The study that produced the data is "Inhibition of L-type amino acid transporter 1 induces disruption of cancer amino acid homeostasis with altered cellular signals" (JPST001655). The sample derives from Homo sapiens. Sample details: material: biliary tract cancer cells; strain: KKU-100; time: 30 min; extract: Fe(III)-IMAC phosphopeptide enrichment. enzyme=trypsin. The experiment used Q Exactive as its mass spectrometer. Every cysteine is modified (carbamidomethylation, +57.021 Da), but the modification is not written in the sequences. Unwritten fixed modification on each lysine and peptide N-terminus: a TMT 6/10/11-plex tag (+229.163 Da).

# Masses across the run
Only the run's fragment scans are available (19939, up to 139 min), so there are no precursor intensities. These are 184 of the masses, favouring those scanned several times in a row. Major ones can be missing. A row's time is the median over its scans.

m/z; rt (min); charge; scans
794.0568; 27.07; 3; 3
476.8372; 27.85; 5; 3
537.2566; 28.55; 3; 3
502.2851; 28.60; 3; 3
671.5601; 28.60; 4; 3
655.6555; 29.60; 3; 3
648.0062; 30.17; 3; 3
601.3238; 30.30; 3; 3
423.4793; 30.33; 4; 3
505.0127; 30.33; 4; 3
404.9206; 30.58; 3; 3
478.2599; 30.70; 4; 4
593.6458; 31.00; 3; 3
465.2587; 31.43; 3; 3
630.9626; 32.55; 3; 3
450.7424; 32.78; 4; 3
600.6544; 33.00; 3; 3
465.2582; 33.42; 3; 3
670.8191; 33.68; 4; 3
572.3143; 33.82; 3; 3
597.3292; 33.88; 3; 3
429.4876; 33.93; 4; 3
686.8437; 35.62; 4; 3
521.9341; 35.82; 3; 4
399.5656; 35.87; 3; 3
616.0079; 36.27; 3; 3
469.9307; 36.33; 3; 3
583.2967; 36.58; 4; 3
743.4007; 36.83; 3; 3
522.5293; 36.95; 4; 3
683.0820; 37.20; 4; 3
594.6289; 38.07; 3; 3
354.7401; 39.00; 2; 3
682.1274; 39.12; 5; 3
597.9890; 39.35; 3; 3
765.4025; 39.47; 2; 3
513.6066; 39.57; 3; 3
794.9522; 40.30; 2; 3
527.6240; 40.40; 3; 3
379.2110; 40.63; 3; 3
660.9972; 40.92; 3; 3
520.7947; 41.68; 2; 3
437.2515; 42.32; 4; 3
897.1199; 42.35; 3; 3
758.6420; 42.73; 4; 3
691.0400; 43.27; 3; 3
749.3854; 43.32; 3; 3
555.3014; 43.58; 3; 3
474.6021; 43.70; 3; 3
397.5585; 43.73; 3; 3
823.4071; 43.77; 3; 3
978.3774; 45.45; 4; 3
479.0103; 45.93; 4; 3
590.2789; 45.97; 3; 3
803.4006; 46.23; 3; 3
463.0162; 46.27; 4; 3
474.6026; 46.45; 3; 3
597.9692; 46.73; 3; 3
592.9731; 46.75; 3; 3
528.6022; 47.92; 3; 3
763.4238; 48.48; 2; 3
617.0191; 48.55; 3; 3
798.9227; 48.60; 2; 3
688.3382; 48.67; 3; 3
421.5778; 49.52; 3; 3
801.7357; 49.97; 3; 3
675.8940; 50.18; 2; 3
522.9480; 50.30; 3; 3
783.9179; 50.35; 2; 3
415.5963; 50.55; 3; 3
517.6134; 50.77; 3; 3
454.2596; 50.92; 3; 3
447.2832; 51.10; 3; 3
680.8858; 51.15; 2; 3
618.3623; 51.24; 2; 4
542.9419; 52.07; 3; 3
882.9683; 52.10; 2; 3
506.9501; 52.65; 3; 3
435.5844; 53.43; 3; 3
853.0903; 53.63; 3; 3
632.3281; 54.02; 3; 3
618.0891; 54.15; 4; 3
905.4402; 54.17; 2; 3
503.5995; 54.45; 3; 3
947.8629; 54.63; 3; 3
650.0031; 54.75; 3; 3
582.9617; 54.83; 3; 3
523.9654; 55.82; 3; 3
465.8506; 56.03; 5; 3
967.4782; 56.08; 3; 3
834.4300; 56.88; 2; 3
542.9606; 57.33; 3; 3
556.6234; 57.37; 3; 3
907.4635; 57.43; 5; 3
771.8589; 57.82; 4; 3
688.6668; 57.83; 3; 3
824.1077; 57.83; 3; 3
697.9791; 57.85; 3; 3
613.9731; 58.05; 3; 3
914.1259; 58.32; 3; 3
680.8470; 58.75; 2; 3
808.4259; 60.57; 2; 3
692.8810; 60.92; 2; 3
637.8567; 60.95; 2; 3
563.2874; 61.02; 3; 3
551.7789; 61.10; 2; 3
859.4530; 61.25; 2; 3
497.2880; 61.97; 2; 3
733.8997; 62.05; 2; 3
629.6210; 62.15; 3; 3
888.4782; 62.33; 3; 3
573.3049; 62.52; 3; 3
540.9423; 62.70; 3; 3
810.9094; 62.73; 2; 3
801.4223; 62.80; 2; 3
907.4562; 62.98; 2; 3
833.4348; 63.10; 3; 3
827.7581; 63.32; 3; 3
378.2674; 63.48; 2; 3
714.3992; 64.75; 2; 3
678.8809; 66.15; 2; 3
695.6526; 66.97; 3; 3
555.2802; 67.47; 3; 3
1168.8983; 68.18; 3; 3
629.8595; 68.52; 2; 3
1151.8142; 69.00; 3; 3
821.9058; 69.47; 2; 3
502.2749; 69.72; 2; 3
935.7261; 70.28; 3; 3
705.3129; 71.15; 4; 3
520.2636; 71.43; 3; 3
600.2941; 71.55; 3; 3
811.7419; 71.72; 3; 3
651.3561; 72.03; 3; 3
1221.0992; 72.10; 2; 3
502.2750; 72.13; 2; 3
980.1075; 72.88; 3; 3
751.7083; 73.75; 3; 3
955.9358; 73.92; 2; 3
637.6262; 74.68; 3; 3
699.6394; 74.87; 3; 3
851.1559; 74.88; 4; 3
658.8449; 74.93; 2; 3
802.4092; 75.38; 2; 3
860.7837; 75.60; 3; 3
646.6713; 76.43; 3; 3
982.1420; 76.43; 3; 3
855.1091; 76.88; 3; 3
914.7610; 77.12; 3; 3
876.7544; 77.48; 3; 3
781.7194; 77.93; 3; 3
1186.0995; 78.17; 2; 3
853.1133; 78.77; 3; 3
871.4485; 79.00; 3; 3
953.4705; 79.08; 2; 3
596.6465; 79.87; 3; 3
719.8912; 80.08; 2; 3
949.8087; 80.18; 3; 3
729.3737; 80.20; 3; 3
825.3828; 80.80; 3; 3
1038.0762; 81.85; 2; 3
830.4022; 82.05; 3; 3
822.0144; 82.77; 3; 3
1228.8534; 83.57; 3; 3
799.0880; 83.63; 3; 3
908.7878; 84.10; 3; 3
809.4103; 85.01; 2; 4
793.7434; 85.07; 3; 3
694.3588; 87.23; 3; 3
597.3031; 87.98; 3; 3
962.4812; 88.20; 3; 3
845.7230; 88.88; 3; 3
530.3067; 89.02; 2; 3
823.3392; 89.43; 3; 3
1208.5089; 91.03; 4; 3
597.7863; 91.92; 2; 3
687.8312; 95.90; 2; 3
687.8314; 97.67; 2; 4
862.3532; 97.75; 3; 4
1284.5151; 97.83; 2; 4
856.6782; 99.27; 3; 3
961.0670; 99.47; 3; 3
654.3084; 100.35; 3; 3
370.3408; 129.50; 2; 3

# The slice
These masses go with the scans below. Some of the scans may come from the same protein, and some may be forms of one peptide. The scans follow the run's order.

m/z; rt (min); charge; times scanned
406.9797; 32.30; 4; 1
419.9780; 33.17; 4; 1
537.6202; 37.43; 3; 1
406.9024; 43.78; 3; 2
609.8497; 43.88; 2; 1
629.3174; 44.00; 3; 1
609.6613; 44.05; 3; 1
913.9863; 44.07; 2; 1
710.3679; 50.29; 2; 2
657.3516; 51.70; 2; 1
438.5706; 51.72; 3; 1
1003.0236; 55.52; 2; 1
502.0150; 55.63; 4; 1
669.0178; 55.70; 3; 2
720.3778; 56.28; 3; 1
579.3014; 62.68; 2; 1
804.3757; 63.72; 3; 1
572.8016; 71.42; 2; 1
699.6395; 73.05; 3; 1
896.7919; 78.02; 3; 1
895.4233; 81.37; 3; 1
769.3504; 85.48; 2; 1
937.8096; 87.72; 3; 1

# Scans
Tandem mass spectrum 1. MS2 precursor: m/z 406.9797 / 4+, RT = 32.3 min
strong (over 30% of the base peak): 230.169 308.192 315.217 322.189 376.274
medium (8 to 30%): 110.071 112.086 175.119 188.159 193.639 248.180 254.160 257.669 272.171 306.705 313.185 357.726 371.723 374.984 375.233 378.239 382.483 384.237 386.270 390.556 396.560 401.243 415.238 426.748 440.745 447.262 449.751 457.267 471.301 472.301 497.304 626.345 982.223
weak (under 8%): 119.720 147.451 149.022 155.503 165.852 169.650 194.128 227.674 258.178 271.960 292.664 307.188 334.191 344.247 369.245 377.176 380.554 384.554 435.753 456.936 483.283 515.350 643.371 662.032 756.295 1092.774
ID: RQEVSS(+79.97)PRK
Certainty: 98%
Source protein: TRAF family member-associated NF-kappa-B activator (TANK, Q92844)
Interpreted peaks: [(112.09, "Imm-R-NH3"), (193.64, "b1^2+"), (230.17, "cleaved tag"), (257.67, "b2^2+"), (258.18, "y2-NH3^2+"), (306.71, "y3-NH3^2+"), (313.19, "b3-H2O^2+"), (315.22, "y3^2+"), (322.19, "b3^2+"), (371.72, "b4^2+"), (376.27, "y1"), (382.48, "prec-H3PO4^4+"), (386.27, "b1"), (415.24, "b5^2+"), (449.75, "b6-H3PO4^2+"), (497.30, "b2-NH3"), (515.35, "y2-NH3"), (626.35, "b3-NH3"), (643.37, "b3")]

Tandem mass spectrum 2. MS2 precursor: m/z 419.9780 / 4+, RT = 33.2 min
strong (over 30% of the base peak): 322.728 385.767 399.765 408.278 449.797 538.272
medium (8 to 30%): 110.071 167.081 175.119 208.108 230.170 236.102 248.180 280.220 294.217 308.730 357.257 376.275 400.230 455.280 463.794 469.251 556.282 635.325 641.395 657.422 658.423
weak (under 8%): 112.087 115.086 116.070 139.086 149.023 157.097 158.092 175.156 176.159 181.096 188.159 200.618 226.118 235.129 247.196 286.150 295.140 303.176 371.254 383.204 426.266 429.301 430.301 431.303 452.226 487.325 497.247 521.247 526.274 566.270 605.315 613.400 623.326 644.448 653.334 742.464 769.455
ID: KGPGQPSS(+79.97)PQR
Certainty: 98%
Source protein: CD2 antigen cytoplasmic tail-binding protein 2 (CD2BP2, O95400)
Interpreted peaks: [(112.09, "Imm-R-NH3"), (158.09, "y1-NH3"), (175.12, "y1"), (200.62, "y3^2+"), (226.12, "internal-QP"), (230.17, "cleaved tag"), (235.13, "y4-H3PO4^2+"), (286.15, "y2-NH3"), (294.22, "b1^2+"), (303.18, "y2"), (322.73, "b2^2+"), (371.25, "b3^2+"), (383.20, "y3-NH3"), (399.77, "b4^2+"), (400.23, "y3"), (455.28, "b5-NH3^2+"), (463.79, "b5^2+"), (469.25, "y4-H3PO4"), (556.28, "y5-H3PO4"), (644.45, "b2"), (653.33, "y6-H3PO4")]

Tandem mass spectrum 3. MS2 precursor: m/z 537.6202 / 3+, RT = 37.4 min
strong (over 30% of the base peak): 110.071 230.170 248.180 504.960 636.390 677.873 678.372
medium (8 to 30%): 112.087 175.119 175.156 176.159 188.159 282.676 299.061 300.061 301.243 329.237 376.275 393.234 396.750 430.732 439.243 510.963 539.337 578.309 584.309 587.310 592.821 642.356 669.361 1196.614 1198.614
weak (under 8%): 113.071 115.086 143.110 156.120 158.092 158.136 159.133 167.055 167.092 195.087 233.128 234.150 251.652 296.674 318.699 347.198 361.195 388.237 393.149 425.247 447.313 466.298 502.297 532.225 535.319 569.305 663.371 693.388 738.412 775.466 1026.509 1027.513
ID: VHS(+79.97)GERPYK
Certainty: 99%
Source protein: Ras-responsive element-binding protein 1 (RREB1, Q92766) (or a close relative)
Interpreted peaks: [(110.07, "Imm-H"), (112.09, "Imm-R-NH3"), (230.17, "cleaved tag"), (296.67, "b4-H3PO4^2+"), (301.24, "a1"), (318.70, "y3^2+"), (329.24, "b1"), (361.20, "b5-H3PO4^2+"), (376.28, "y1"), (388.24, "y4-NH3^2+"), (396.75, "y4^2+"), (439.24, "b6-H3PO4^2+"), (466.30, "b2"), (504.96, "prec-H3PO4^3+"), (535.32, "b3-H3PO4"), (539.34, "y2"), (569.31, "b8-H3PO4^2+"), (592.82, "y8-H3PO4^2+"), (636.39, "y3"), (775.47, "y4-NH3")]

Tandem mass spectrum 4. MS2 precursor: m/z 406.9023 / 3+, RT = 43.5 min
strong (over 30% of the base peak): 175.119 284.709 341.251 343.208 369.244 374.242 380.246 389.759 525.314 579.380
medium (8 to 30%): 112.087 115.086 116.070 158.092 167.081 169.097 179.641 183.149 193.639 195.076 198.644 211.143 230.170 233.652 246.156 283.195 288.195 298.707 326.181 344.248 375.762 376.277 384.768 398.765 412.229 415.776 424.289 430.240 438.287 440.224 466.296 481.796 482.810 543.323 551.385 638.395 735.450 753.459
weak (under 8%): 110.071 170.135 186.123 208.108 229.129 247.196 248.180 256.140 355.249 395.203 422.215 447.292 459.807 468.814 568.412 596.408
ID: RPLIS(+79.97)PAR
Certainty: 99%
Source protein: Transmembrane protein 201 (TMEM201, Q5SNT2)
Interpreted peaks: [(112.09, "Imm-R-NH3"), (158.09, "y1-NH3"), (169.10, "internal-PA"), (175.12, "y1"), (183.15, "internal-PL-CO"), (193.64, "b1^2+"), (211.14, "internal-PL"), (229.13, "y2-NH3"), (230.17, "cleaved tag"), (233.65, "b2-NH3^2+"), (246.16, "y2"), (298.71, "b3^2+"), (326.18, "y3-NH3"), (343.21, "y3"), (355.25, "b4^2+"), (374.24, "prec-H3PO4^3+"), (389.76, "b5-H3PO4^2+"), (412.23, "y4-H3PO4"), (438.29, "b6-H3PO4^2+"), (466.30, "b2-NH3"), (525.31, "y5-H3PO4"), (568.41, "a3"), (579.38, "b3-NH3"), (596.41, "b3"), (638.40, "y6-H3PO4"), (735.45, "y7-H3PO4")]

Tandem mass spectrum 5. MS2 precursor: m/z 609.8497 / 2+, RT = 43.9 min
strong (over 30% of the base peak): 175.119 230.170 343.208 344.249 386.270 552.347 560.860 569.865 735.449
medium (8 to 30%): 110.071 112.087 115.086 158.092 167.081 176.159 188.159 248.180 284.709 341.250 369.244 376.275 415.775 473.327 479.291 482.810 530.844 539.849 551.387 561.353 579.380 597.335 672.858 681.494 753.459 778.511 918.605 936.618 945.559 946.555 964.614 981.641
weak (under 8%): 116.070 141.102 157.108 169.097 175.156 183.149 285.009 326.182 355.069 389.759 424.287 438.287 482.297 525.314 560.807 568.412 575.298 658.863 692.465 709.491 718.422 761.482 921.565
ID: RPLIS(+79.97)PAR
Certainty: 99%
Source protein: Transmembrane protein 201 (TMEM201, Q5SNT2)
Interpreted peaks: [(112.09, "Imm-R-NH3"), (157.11, "y1-H2O"), (158.09, "y1-NH3"), (175.12, "y1"), (230.17, "cleaved tag"), (326.18, "y3-NH3"), (343.21, "y3"), (386.27, "b1"), (389.76, "b5-H3PO4^2+"), (438.29, "b6-H3PO4^2+"), (525.31, "y5-H3PO4"), (560.86, "prec-H3PO4^2+"), (568.41, "a3"), (579.38, "b3-NH3"), (681.49, "a4"), (692.47, "b4-NH3"), (709.49, "b4"), (735.45, "y7-H3PO4"), (778.51, "b5-H3PO4")]

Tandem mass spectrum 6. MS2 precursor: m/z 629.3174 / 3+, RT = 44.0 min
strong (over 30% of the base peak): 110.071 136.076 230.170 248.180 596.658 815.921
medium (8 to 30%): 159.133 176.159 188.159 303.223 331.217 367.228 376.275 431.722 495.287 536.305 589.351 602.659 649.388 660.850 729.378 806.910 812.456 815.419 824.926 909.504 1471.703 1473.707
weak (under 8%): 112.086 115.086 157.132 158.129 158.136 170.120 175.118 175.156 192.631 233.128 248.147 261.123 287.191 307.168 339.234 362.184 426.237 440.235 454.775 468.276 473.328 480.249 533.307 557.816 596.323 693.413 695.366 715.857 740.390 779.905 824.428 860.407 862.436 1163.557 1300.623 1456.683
ID: THS(+79.97)GERPYICK
Certainty: 99%
Source protein: Ras-responsive element-binding protein 1 (RREB1, Q92766)
Interpreted peaks: [(110.07, "Imm-H"), (112.09, "Imm-R-NH3"), (136.08, "Imm-Y"), (230.17, "cleaved tag"), (303.22, "a1"), (331.22, "b1"), (362.18, "b5-H3PO4^2+"), (376.28, "y1"), (440.24, "b6-H3PO4^2+"), (468.28, "b2"), (533.31, "y6^2+"), (536.31, "y2"), (596.66, "prec-H3PO4^3+"), (649.39, "y3"), (660.85, "y9-H3PO4^2+"), (729.38, "y10-H3PO4^2+"), (812.46, "y4"), (909.50, "y5")]

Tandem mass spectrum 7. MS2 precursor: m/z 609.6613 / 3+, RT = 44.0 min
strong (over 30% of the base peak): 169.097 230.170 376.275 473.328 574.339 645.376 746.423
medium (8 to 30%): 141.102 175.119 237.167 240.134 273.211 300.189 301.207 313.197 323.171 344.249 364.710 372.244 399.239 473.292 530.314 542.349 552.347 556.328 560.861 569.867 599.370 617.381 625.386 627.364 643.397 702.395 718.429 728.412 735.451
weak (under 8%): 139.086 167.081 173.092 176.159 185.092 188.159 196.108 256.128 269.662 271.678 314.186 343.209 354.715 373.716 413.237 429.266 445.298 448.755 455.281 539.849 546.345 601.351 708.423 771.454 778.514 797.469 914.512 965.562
ID: AATTATPAATTS(+79.97)PK
Certainty: 98%
Source protein: Ras-responsive element-binding protein 1 (RREB1, Q92766)
Interpreted peaks: [(141.10, "internal-PA-CO"), (169.10, "internal-PA"), (173.09, "internal-AT"), (230.17, "cleaved tag"), (237.17, "y2^2+"), (240.13, "internal-PAA"), (271.68, "y3-H3PO4^2+"), (273.21, "a1"), (301.21, "b1"), (344.25, "a2"), (372.24, "b2"), (376.28, "y1"), (445.30, "a3"), (455.28, "b3-H2O"), (473.29, "b3"), (473.33, "y2"), (542.35, "y3-H3PO4"), (546.35, "a4"), (556.33, "b4-H2O"), (574.34, "b4"), (617.38, "a5"), (627.36, "b5-H2O"), (643.40, "y4-H3PO4"), (645.38, "b5"), (718.43, "a6"), (728.41, "b6-H2O"), (746.42, "b6"), (914.51, "b8")]

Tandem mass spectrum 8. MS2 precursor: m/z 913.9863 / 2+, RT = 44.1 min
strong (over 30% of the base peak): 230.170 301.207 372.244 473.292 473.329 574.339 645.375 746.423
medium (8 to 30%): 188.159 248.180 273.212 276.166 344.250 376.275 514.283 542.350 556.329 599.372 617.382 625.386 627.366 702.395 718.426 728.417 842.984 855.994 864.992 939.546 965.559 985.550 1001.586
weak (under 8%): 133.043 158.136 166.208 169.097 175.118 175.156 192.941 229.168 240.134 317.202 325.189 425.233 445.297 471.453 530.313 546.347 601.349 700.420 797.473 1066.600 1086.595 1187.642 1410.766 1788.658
The same neutral mass as scan 7, at another charge and at about the same time. The peaks in common include that scan's b1, b2, b3, b4, b5, b6, y1 and y2.
ID: AATTATPAATTS(+79.97)PK
Certainty: 99%
Source protein: Ras-responsive element-binding protein 1 (RREB1, Q92766)
Interpreted peaks: [(169.10, "internal-PA"), (230.17, "cleaved tag"), (240.13, "internal-PAA"), (273.21, "a1"), (301.21, "b1"), (344.25, "a2"), (372.24, "b2"), (376.28, "y1"), (445.30, "a3"), (473.29, "b3"), (473.33, "y2"), (542.35, "y3-H3PO4"), (546.35, "a4"), (556.33, "b4-H2O"), (574.34, "b4"), (617.38, "a5"), (627.37, "b5-H2O"), (645.38, "b5"), (718.43, "a6"), (728.42, "b6-H2O"), (746.42, "b6"), (864.99, "prec-H3PO4^2+"), (985.55, "b9"), (1086.60, "b10"), (1187.64, "b11")]

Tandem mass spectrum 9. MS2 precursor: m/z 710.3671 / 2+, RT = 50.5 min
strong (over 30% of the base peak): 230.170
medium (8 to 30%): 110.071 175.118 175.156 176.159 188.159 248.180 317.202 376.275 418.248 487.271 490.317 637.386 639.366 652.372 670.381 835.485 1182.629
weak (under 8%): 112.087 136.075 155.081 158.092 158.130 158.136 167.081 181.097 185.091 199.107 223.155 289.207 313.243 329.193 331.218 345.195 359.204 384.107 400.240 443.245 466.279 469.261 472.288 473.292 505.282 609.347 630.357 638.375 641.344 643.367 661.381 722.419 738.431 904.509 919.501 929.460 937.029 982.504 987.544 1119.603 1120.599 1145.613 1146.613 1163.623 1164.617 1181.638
ID: STS(+79.97)PTFNK
Certainty: 98%
Source protein: Fanconi anemia group J protein (BRIP1, Q9BX63)
Interpreted peaks: [(230.17, "cleaved tag"), (289.21, "a1"), (317.20, "b1"), (376.28, "y1"), (400.24, "b2-H2O"), (418.25, "b2"), (473.29, "y2-NH3"), (487.27, "b3-H3PO4"), (490.32, "y2"), (637.39, "y3"), (661.38, "prec-H3PO4^2+"), (738.43, "y4"), (835.49, "y5"), (904.51, "y6-H3PO4")]

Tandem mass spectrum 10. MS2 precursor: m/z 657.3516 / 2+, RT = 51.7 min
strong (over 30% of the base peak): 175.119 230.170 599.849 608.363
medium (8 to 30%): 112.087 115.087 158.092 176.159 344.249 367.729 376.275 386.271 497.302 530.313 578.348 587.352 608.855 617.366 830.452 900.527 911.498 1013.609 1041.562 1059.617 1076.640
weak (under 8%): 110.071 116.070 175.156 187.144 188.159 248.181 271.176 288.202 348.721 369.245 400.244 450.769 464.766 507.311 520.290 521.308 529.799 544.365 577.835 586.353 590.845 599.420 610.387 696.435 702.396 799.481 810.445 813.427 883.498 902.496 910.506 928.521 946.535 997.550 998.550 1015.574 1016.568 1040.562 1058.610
ID: RQLS(+79.97)MTLR
Certainty: 98%
Source protein: Cyclin-dependent kinase 16 (CDK16, Q00536)
Interpreted peaks: [(112.09, "Imm-R-NH3"), (158.09, "y1-NH3"), (175.12, "y1"), (230.17, "cleaved tag"), (271.18, "y2-NH3"), (288.20, "y2"), (348.72, "b4-H3PO4^2+"), (386.27, "b1"), (464.77, "b6-H3PO4^2+"), (497.30, "b2-NH3"), (520.29, "y4"), (521.31, "b7-H3PO4^2+"), (599.42, "a3"), (608.36, "prec-H3PO4^2+"), (610.39, "b3-NH3"), (696.44, "b4-H3PO4"), (702.40, "y6-H3PO4"), (830.45, "y7-H3PO4"), (928.52, "b6-H3PO4")]

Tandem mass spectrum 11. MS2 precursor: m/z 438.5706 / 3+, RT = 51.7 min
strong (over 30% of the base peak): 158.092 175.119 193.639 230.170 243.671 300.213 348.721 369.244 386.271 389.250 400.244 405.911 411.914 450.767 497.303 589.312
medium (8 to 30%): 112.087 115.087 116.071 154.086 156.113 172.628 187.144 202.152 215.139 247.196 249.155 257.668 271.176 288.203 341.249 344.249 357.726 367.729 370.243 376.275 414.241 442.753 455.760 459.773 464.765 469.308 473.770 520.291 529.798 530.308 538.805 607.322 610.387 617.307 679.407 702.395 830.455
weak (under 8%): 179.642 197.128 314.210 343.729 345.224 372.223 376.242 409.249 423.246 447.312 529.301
Same neutral mass as scan 10, in a different charge state and at about the same time. Recurring here: scan 10's b1, y1, y2 and y4.
ID: RQLS(+79.97)MTLR
Certainty: 99%
Source protein: Cyclin-dependent kinase 16 (CDK16, Q00536)
Interpreted peaks: [(112.09, "Imm-R-NH3"), (158.09, "y1-NH3"), (175.12, "y1"), (187.14, "internal-TL-CO"), (193.64, "b1^2+"), (197.13, "internal-TL-H2O"), (215.14, "internal-TL"), (230.17, "cleaved tag"), (249.16, "b2-NH3^2+"), (257.67, "b2^2+"), (271.18, "y2-NH3"), (288.20, "y2"), (314.21, "b3^2+"), (348.72, "b4-H3PO4^2+"), (372.22, "y3-NH3"), (386.27, "b1"), (389.25, "y3"), (405.91, "prec-H3PO4^3+"), (414.24, "b5-H3PO4^2+"), (464.77, "b6-H3PO4^2+"), (497.30, "b2-NH3"), (520.29, "y4"), (589.31, "y5-H3PO4"), (610.39, "b3-NH3"), (702.40, "y6-H3PO4"), (830.46, "y7-H3PO4")]

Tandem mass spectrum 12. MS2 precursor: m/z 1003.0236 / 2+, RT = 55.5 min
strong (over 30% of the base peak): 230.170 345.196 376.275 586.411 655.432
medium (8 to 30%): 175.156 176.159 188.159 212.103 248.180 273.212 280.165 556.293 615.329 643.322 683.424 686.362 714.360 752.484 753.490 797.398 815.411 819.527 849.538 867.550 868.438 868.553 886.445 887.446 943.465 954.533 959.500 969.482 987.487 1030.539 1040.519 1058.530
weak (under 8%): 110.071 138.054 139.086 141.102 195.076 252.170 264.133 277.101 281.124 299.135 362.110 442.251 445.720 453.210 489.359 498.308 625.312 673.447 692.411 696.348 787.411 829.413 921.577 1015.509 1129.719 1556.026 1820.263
ID: DPNSATATAPPS(+79.97)PLK
Certainty: 98%
Source protein: Ras-responsive element-binding protein 1 (RREB1, Q92766)
Interpreted peaks: [(212.10, "internal-PN"), (230.17, "cleaved tag"), (281.12, "internal-PNS-H2O"), (299.14, "internal-PNS"), (345.20, "b1"), (362.11, "internal-PPS(+79.97)"), (376.28, "y1"), (442.25, "b2"), (489.36, "y2"), (556.29, "b3"), (586.41, "y3"), (615.33, "a4"), (625.31, "b4-H2O"), (643.32, "b4"), (655.43, "y4-H3PO4"), (686.36, "a5"), (696.35, "b5-H2O"), (714.36, "b5"), (752.48, "y5-H3PO4"), (787.41, "a6"), (797.40, "b6-H2O"), (815.41, "b6"), (849.54, "y6-H3PO4"), (868.44, "b7-H2O"), (886.45, "b7"), (959.50, "a8"), (969.48, "b8-H2O"), (987.49, "b8"), (1030.54, "a9"), (1040.52, "b9-H2O"), (1058.53, "b9")]

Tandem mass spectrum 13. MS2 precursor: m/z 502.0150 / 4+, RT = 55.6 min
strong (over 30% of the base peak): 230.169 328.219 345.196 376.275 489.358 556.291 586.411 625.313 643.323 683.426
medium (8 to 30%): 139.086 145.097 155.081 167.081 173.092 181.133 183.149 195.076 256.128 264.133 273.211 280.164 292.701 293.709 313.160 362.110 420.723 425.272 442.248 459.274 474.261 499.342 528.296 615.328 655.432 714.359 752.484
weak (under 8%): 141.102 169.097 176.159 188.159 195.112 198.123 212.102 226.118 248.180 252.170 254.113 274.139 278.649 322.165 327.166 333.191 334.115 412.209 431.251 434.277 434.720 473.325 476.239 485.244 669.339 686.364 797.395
The same neutral mass as scan 12, at another charge and at about the same time. The peaks in common include scan 12's b1, b2, b3, b4, b5, y1, y2 and y3.
ID: DPNSATATAPPS(+79.97)PLK
Certainty: 90%
Other possibilities: DPNSAT(+79.97)ATAPPSPLK 10%
Source protein: Ras-responsive element-binding protein 1 (RREB1, Q92766)
Interpreted peaks (top candidate): [(141.10, "internal-AP-CO"), (145.10, "internal-AT-CO"), (155.08, "internal-AT-H2O"), (169.10, "internal-AP"), (173.09, "internal-AT"), (195.11, "internal-PP"), (212.10, "internal-PN"), (230.17, "cleaved tag"), (256.13, "internal-TAT-H2O"), (274.14, "internal-TAT"), (293.71, "y3^2+"), (328.22, "y4-H3PO4^2+"), (345.20, "b1"), (362.11, "internal-PPS(+79.97)"), (376.28, "y1"), (425.27, "y6-H3PO4^2+"), (442.25, "b2"), (474.26, "y6^2+"), (489.36, "y2"), (528.30, "a3"), (556.29, "b3"), (586.41, "y3"), (615.33, "a4"), (625.31, "b4-H2O"), (643.32, "b4"), (655.43, "y4-H3PO4"), (686.36, "a5"), (714.36, "b5"), (752.48, "y5-H3PO4"), (797.40, "b6-H2O")]

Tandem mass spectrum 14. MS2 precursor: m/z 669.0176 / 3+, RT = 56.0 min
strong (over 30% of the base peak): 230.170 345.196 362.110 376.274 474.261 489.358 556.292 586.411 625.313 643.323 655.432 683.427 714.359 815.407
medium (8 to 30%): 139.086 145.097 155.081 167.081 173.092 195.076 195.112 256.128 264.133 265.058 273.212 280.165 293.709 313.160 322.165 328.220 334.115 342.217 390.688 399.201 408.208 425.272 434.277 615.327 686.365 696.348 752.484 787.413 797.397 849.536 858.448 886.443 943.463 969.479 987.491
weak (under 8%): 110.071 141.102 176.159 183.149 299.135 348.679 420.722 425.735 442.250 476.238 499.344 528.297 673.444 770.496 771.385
Same neutral mass as scan 13, at another charge and at about the same time. The peaks in common include that scan's b3, b4, b5, y1, y2, y3, y3^2+ and y6^2+.
ID: DPNSATATAPPS(+79.97)PLK
Certainty: 99%
Source protein: Ras-responsive element-binding protein 1 (RREB1, Q92766)
Interpreted peaks: [(145.10, "internal-AT-CO"), (155.08, "internal-AT-H2O"), (173.09, "internal-AT"), (195.11, "internal-PP"), (230.17, "cleaved tag"), (265.06, "internal-PS(+79.97)"), (293.71, "y3^2+"), (299.14, "internal-PNS"), (328.22, "y4-H3PO4^2+"), (345.20, "b1"), (362.11, "internal-PPS(+79.97)"), (376.27, "y1"), (425.27, "y6-H3PO4^2+"), (425.74, "y5^2+"), (442.25, "b2"), (474.26, "y6^2+"), (489.36, "y2"), (528.30, "a3"), (556.29, "b3"), (586.41, "y3"), (615.33, "a4"), (625.31, "b4-H2O"), (643.32, "b4"), (655.43, "y4-H3PO4"), (686.37, "a5"), (696.35, "b5-H2O"), (714.36, "b5"), (752.48, "y5-H3PO4"), (787.41, "a6"), (797.40, "b6-H2O"), (815.41, "b6"), (849.54, "y6-H3PO4"), (858.45, "a7"), (886.44, "b7"), (969.48, "b8-H2O"), (987.49, "b8")]

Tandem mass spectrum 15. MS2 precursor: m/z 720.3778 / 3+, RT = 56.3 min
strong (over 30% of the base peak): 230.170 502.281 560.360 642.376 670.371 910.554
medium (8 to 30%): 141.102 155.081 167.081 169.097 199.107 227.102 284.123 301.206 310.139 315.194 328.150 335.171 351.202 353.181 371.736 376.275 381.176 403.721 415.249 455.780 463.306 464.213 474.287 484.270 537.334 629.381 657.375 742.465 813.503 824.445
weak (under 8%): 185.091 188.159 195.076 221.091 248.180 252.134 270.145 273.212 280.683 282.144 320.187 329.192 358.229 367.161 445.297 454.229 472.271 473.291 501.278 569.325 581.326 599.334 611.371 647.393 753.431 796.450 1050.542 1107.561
ID: AGGSPAPGPETPAIS(+79.97)PSK
Certainty: 99%
Source protein: Deoxyuridine 5'-triphosphate nucleotidohydrolase, mitochondrial (DUT, P33316)
Interpreted peaks: [(141.10, "internal-PA-CO"), (155.08, "internal-PG"), (167.08, "internal-SP-H2O"), (169.10, "internal-PA"), (185.09, "internal-SP"), (199.11, "internal-TP"), (227.10, "internal-PE"), (230.17, "cleaved tag"), (252.13, "internal-PGP"), (270.15, "internal-TPA"), (273.21, "a1"), (280.68, "y3^2+"), (284.12, "internal-GPE"), (301.21, "b1"), (310.14, "internal-PET-H2O"), (315.19, "y4-H3PO4^2+"), (328.15, "internal-PET"), (353.18, "internal-SPAP"), (358.23, "b2"), (371.74, "y5-H3PO4^2+"), (376.28, "y1"), (381.18, "internal-PGPE"), (415.25, "b3"), (445.30, "y2-H2O"), (455.78, "y7-H3PO4^2+"), (463.31, "y2"), (474.29, "a4"), (484.27, "b4-H2O"), (502.28, "b4"), (560.36, "y3"), (581.33, "b5-H2O"), (599.33, "b5"), (629.38, "y4-H3PO4"), (642.38, "a6"), (670.37, "b6"), (742.47, "y5-H3PO4"), (796.45, "a8"), (813.50, "y6-H3PO4"), (824.45, "b8"), (910.55, "y7-H3PO4"), (1050.54, "b10")]

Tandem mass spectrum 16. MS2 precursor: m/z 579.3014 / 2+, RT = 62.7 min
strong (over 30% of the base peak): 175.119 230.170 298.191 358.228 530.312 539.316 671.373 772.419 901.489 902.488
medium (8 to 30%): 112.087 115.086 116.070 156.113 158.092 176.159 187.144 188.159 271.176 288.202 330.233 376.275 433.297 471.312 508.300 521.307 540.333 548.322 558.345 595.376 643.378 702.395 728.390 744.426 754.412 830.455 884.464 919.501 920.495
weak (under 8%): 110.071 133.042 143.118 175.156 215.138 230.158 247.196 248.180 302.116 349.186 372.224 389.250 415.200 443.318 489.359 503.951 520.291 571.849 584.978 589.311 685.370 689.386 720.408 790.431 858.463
Relative to scan 10, this peptide measures about 156.10 Da lighter. Shared peaks include scan 10's y1, y2 and y4.
ID: QLS(+79.97)MTLR
Certainty: 98%
Source protein: Cyclin-dependent kinase 16 (CDK16, Q00536)
Interpreted peaks: [(112.09, "Imm-R-NH3"), (158.09, "y1-NH3"), (175.12, "y1"), (187.14, "internal-TL-CO"), (215.14, "internal-TL"), (230.17, "cleaved tag"), (271.18, "y2-NH3"), (288.20, "y2"), (330.23, "a1"), (358.23, "b1"), (372.22, "y3-NH3"), (389.25, "y3"), (443.32, "a2"), (471.31, "b2"), (520.29, "y4"), (530.31, "prec-H3PO4^2+"), (540.33, "b3-H3PO4"), (589.31, "y5-H3PO4"), (671.37, "b4-H3PO4"), (702.40, "y6-H3PO4"), (772.42, "b5-H3PO4")]

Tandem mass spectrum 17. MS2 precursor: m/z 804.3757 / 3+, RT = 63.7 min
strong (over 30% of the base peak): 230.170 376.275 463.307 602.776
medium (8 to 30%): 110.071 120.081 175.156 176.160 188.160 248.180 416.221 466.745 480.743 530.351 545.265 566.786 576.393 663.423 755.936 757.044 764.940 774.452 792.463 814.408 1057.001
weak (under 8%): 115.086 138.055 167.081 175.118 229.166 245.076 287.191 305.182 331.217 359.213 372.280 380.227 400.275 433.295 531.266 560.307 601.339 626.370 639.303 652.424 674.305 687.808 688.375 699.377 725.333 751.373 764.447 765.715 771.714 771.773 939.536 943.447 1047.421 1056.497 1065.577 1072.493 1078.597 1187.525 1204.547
ID: GLCRDEEDTS(+79.97)FESLSK
Certainty: 75%
Other possibilities: GLCRDEEDT(+79.97)SFESLSK 25%
Source protein: TRAF family member-associated NF-kappa-B activator (TANK, Q92844)
Interpreted peaks (top candidate): [(120.08, "Imm-F"), (230.17, "cleaved tag"), (245.08, "internal-DE"), (287.19, "b1"), (372.28, "a2"), (376.28, "y1"), (400.28, "b2"), (416.22, "b5^2+"), (463.31, "y2"), (480.74, "b6^2+"), (545.27, "b7^2+"), (560.31, "b3"), (576.39, "y3"), (602.78, "b8^2+"), (663.42, "y4"), (687.81, "b10-H3PO4^2+"), (699.38, "b4-NH3"), (771.71, "prec-H3PO4^3+"), (774.45, "y5-H2O"), (792.46, "y5"), (814.41, "b5-NH3"), (939.54, "y6"), (943.45, "b6-NH3"), (1072.49, "b7-NH3"), (1187.53, "b8-NH3"), (1204.55, "b8")]

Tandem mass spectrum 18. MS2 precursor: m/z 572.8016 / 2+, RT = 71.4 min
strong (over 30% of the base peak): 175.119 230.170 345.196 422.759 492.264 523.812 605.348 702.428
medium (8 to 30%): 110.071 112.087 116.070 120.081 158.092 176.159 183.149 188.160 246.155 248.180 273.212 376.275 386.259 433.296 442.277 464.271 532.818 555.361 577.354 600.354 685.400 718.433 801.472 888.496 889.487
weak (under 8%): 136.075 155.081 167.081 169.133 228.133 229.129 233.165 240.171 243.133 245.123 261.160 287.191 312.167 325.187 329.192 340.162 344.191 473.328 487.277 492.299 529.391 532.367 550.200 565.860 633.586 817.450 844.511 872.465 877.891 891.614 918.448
ID: DFLLT(+79.97)AR
Certainty: 99%
Source protein: Large ribosomal subunit protein eL38 (RPL38, P63173)
Interpreted peaks: [(112.09, "Imm-R-NH3"), (120.08, "Imm-F"), (158.09, "y1-NH3"), (175.12, "y1"), (229.13, "y2-NH3"), (230.17, "cleaved tag"), (233.17, "internal-FL-CO"), (246.16, "y2"), (261.16, "internal-FL"), (329.19, "y3-H3PO4"), (345.20, "b1"), (442.28, "y4-H3PO4"), (464.27, "a2"), (492.26, "b2"), (523.81, "prec-H3PO4^2+"), (555.36, "y5-H3PO4"), (577.35, "a3"), (605.35, "b3"), (702.43, "y6-H3PO4"), (718.43, "b4"), (801.47, "b5-H3PO4")]

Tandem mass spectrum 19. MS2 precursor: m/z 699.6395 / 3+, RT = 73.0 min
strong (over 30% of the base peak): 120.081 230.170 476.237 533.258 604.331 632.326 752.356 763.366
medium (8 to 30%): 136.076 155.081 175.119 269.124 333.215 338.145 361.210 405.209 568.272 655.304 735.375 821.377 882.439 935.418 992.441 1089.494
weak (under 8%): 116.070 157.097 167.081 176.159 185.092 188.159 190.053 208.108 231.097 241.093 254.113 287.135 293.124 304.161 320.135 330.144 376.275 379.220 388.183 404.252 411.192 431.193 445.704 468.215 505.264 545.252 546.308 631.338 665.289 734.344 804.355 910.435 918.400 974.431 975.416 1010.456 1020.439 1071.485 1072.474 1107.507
ID: not identified

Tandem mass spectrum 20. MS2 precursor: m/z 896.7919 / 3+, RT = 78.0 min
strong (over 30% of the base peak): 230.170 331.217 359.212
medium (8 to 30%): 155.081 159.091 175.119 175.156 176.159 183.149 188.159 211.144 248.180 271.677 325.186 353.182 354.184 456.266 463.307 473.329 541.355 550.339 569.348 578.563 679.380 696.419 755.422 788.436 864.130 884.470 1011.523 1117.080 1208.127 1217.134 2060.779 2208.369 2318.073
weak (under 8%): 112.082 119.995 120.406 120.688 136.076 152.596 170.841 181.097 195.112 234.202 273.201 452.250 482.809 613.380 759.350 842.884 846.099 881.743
ID: EPIWET(+79.97)LSEEKEESKS
Certainty: 70%
Other possibilities: EPIWETLS(+79.97)EEKEESKS 25%
Source protein: Small ribosomal subunit protein uS10m (MRPS10, P82664)
Interpreted peaks (top candidate): [(159.09, "Imm-W"), (230.17, "cleaved tag"), (331.22, "a1"), (359.21, "b1"), (456.27, "b2"), (463.31, "y2"), (541.36, "a3"), (550.34, "y3"), (569.35, "b3"), (679.38, "y4"), (755.42, "b4"), (864.13, "prec-H3PO4^3+"), (884.47, "b5"), (1011.52, "y13-H3PO4^2+")]

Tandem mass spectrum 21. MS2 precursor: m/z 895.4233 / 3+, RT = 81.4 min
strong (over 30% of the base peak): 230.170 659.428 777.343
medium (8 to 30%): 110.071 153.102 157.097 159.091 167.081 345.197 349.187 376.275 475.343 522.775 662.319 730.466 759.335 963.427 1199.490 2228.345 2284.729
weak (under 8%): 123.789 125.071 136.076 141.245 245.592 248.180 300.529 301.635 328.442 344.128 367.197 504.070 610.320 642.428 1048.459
ID: DESTDWPLSS(+79.97)PSPMDAPSVK
Certainty: 45%
Other possibilities: DESTDWPLSSPS(+79.97)PMDAPSVK 30%; DESTDWPLS(+79.97)SPSPMDAPSVK 10%
Source protein: Eukaryotic translation initiation factor 2-alpha kinase 3 (EIF2AK3, Q9NZJ5)
Interpreted peaks (top candidate): [(159.09, "Imm-W"), (230.17, "cleaved tag"), (344.13, "internal-PMD"), (345.20, "b1"), (376.28, "y1"), (475.34, "y2"), (659.43, "y4"), (662.32, "b4"), (730.47, "y5"), (759.34, "b5-H2O"), (777.34, "b5"), (963.43, "b6")]

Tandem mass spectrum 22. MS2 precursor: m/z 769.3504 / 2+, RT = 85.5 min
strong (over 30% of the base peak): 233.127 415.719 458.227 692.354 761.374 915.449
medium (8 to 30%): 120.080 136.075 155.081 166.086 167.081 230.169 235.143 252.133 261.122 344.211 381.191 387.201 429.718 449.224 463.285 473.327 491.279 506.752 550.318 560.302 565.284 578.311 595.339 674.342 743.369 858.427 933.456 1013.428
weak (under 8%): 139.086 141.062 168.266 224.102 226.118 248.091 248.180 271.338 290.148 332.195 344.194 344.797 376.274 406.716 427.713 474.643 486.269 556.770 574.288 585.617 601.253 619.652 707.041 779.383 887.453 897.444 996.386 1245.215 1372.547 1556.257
ID: NFSNS(+79.97)PGPYVF
Certainty: 99%
Source protein: Zinc finger and BTB domain-containing protein 38 (ZBTB38, Q8NAP3)
Interpreted peaks: [(120.08, "Imm-F"), (136.08, "Imm-Y"), (155.08, "internal-PG"), (166.09, "y1"), (230.17, "cleaved tag"), (233.13, "internal-PY-CO"), (252.13, "internal-PGP"), (261.12, "internal-PY"), (344.21, "b1"), (463.29, "a2"), (491.28, "b2"), (550.32, "a3"), (560.30, "b3-H2O"), (578.31, "b3"), (674.34, "b4-H2O"), (692.35, "b4"), (761.37, "b5-H3PO4"), (858.43, "b6-H3PO4"), (915.45, "b7-H3PO4"), (1013.43, "b7")]

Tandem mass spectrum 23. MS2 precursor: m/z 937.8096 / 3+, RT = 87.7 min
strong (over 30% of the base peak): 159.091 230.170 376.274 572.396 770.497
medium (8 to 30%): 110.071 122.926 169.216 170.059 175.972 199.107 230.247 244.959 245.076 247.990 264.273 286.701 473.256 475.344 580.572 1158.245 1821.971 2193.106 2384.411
ID: SSS(+79.97)PSASLTENELLWEPTPVK selected as M+1
Certainty: 55%
Other possibilities: SS(+79.97)SPSASLTENELLWEPTPVK selected as M+1 10%; SSSPS(+79.97)ASLTENELLWEPTPVK selected as M+1 5%; S(+79.97)SSPSASLTEN(+0.98)ELLWEPTPVK 5%; none of these 25%
Source protein: a variant or close relative of Histone-lysine N-methyltransferase NSD2 (NSD2, O96028), if the peptide is right
Interpreted peaks (top candidate): [(159.09, "Imm-W"), (199.11, "internal-PT"), (230.17, "cleaved tag"), (286.70, "y3^2+"), (376.27, "y1"), (473.26, "b3-H3PO4"), (475.34, "y2"), (572.40, "y3"), (770.50, "y5")]

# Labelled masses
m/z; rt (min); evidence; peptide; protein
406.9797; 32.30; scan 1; RQEVSS(+79.97)PRK; TANK
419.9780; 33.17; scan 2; KGPGQPSS(+79.97)PQR; CD2BP2
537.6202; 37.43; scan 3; VHS(+79.97)GERPYK; RREB1 (or a close relative)
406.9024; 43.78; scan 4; RPLIS(+79.97)PAR; TMEM201
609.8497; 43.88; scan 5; RPLIS(+79.97)PAR; TMEM201
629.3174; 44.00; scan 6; THS(+79.97)GERPYICK; RREB1
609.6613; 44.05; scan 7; AATTATPAATTS(+79.97)PK; RREB1
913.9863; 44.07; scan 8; AATTATPAATTS(+79.97)PK; RREB1
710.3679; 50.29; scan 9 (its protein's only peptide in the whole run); STS(+79.97)PTFNK; BRIP1 (rests on one peptide)
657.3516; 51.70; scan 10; RQLS(+79.97)MTLR; CDK16
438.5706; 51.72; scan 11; RQLS(+79.97)MTLR; CDK16
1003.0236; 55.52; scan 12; DPNSATATAPPS(+79.97)PLK; RREB1
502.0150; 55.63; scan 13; DPNSATATAPPS(+79.97)PLK (site uncertain); RREB1
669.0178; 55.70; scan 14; DPNSATATAPPS(+79.97)PLK; RREB1
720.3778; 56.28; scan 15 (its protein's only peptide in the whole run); AGGSPAPGPETPAIS(+79.97)PSK; DUT (rests on one peptide)
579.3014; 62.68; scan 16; QLS(+79.97)MTLR; CDK16
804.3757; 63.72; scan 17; GLCRDEEDTS(+79.97)FESLSK (site uncertain); TANK
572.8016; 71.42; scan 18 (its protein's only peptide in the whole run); DFLLT(+79.97)AR; RPL38 (rests on one peptide)
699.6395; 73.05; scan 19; unlabelled; -
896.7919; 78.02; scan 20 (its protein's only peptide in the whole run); EPIWET(+79.97)LSEEKEESKS (site uncertain); MRPS10 (rests on one peptide)
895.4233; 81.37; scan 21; DESTDWPLSS(+79.97)PSPMDAPSVK (site uncertain); EIF2AK3
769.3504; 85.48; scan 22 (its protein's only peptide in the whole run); NFSNS(+79.97)PGPYVF; ZBTB38 (rests on one peptide)
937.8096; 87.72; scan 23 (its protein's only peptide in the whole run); SSS(+79.97)PSASLTENELLWEPTPVK selected as M+1 (uncertain); a variant or close relative of NSD2, if the peptide is right (rests on one peptide)

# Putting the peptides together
- Scans 1 and 17: 2 peptides of TRAF family member-associated NF-kappa-B activator (TANK, Q92844). These scans cover residues 112-120 and 216-231 of its 425 residues.
- Scans 3, 6, 7, 8, 12, 13 and 14: 4 peptides of Ras-responsive element-binding protein 1 (RREB1, Q92766). These scans cover residues 118-126, 150-164, 692-702 and 1111-1124 of its 1687 residues. 1 of the peptides could also come from a close relative.
- Scans 10, 11 and 16: 2 peptides of Cyclin-dependent kinase 16 (CDK16, Q00536). These scans cover residues 9-16 of its 496 residues.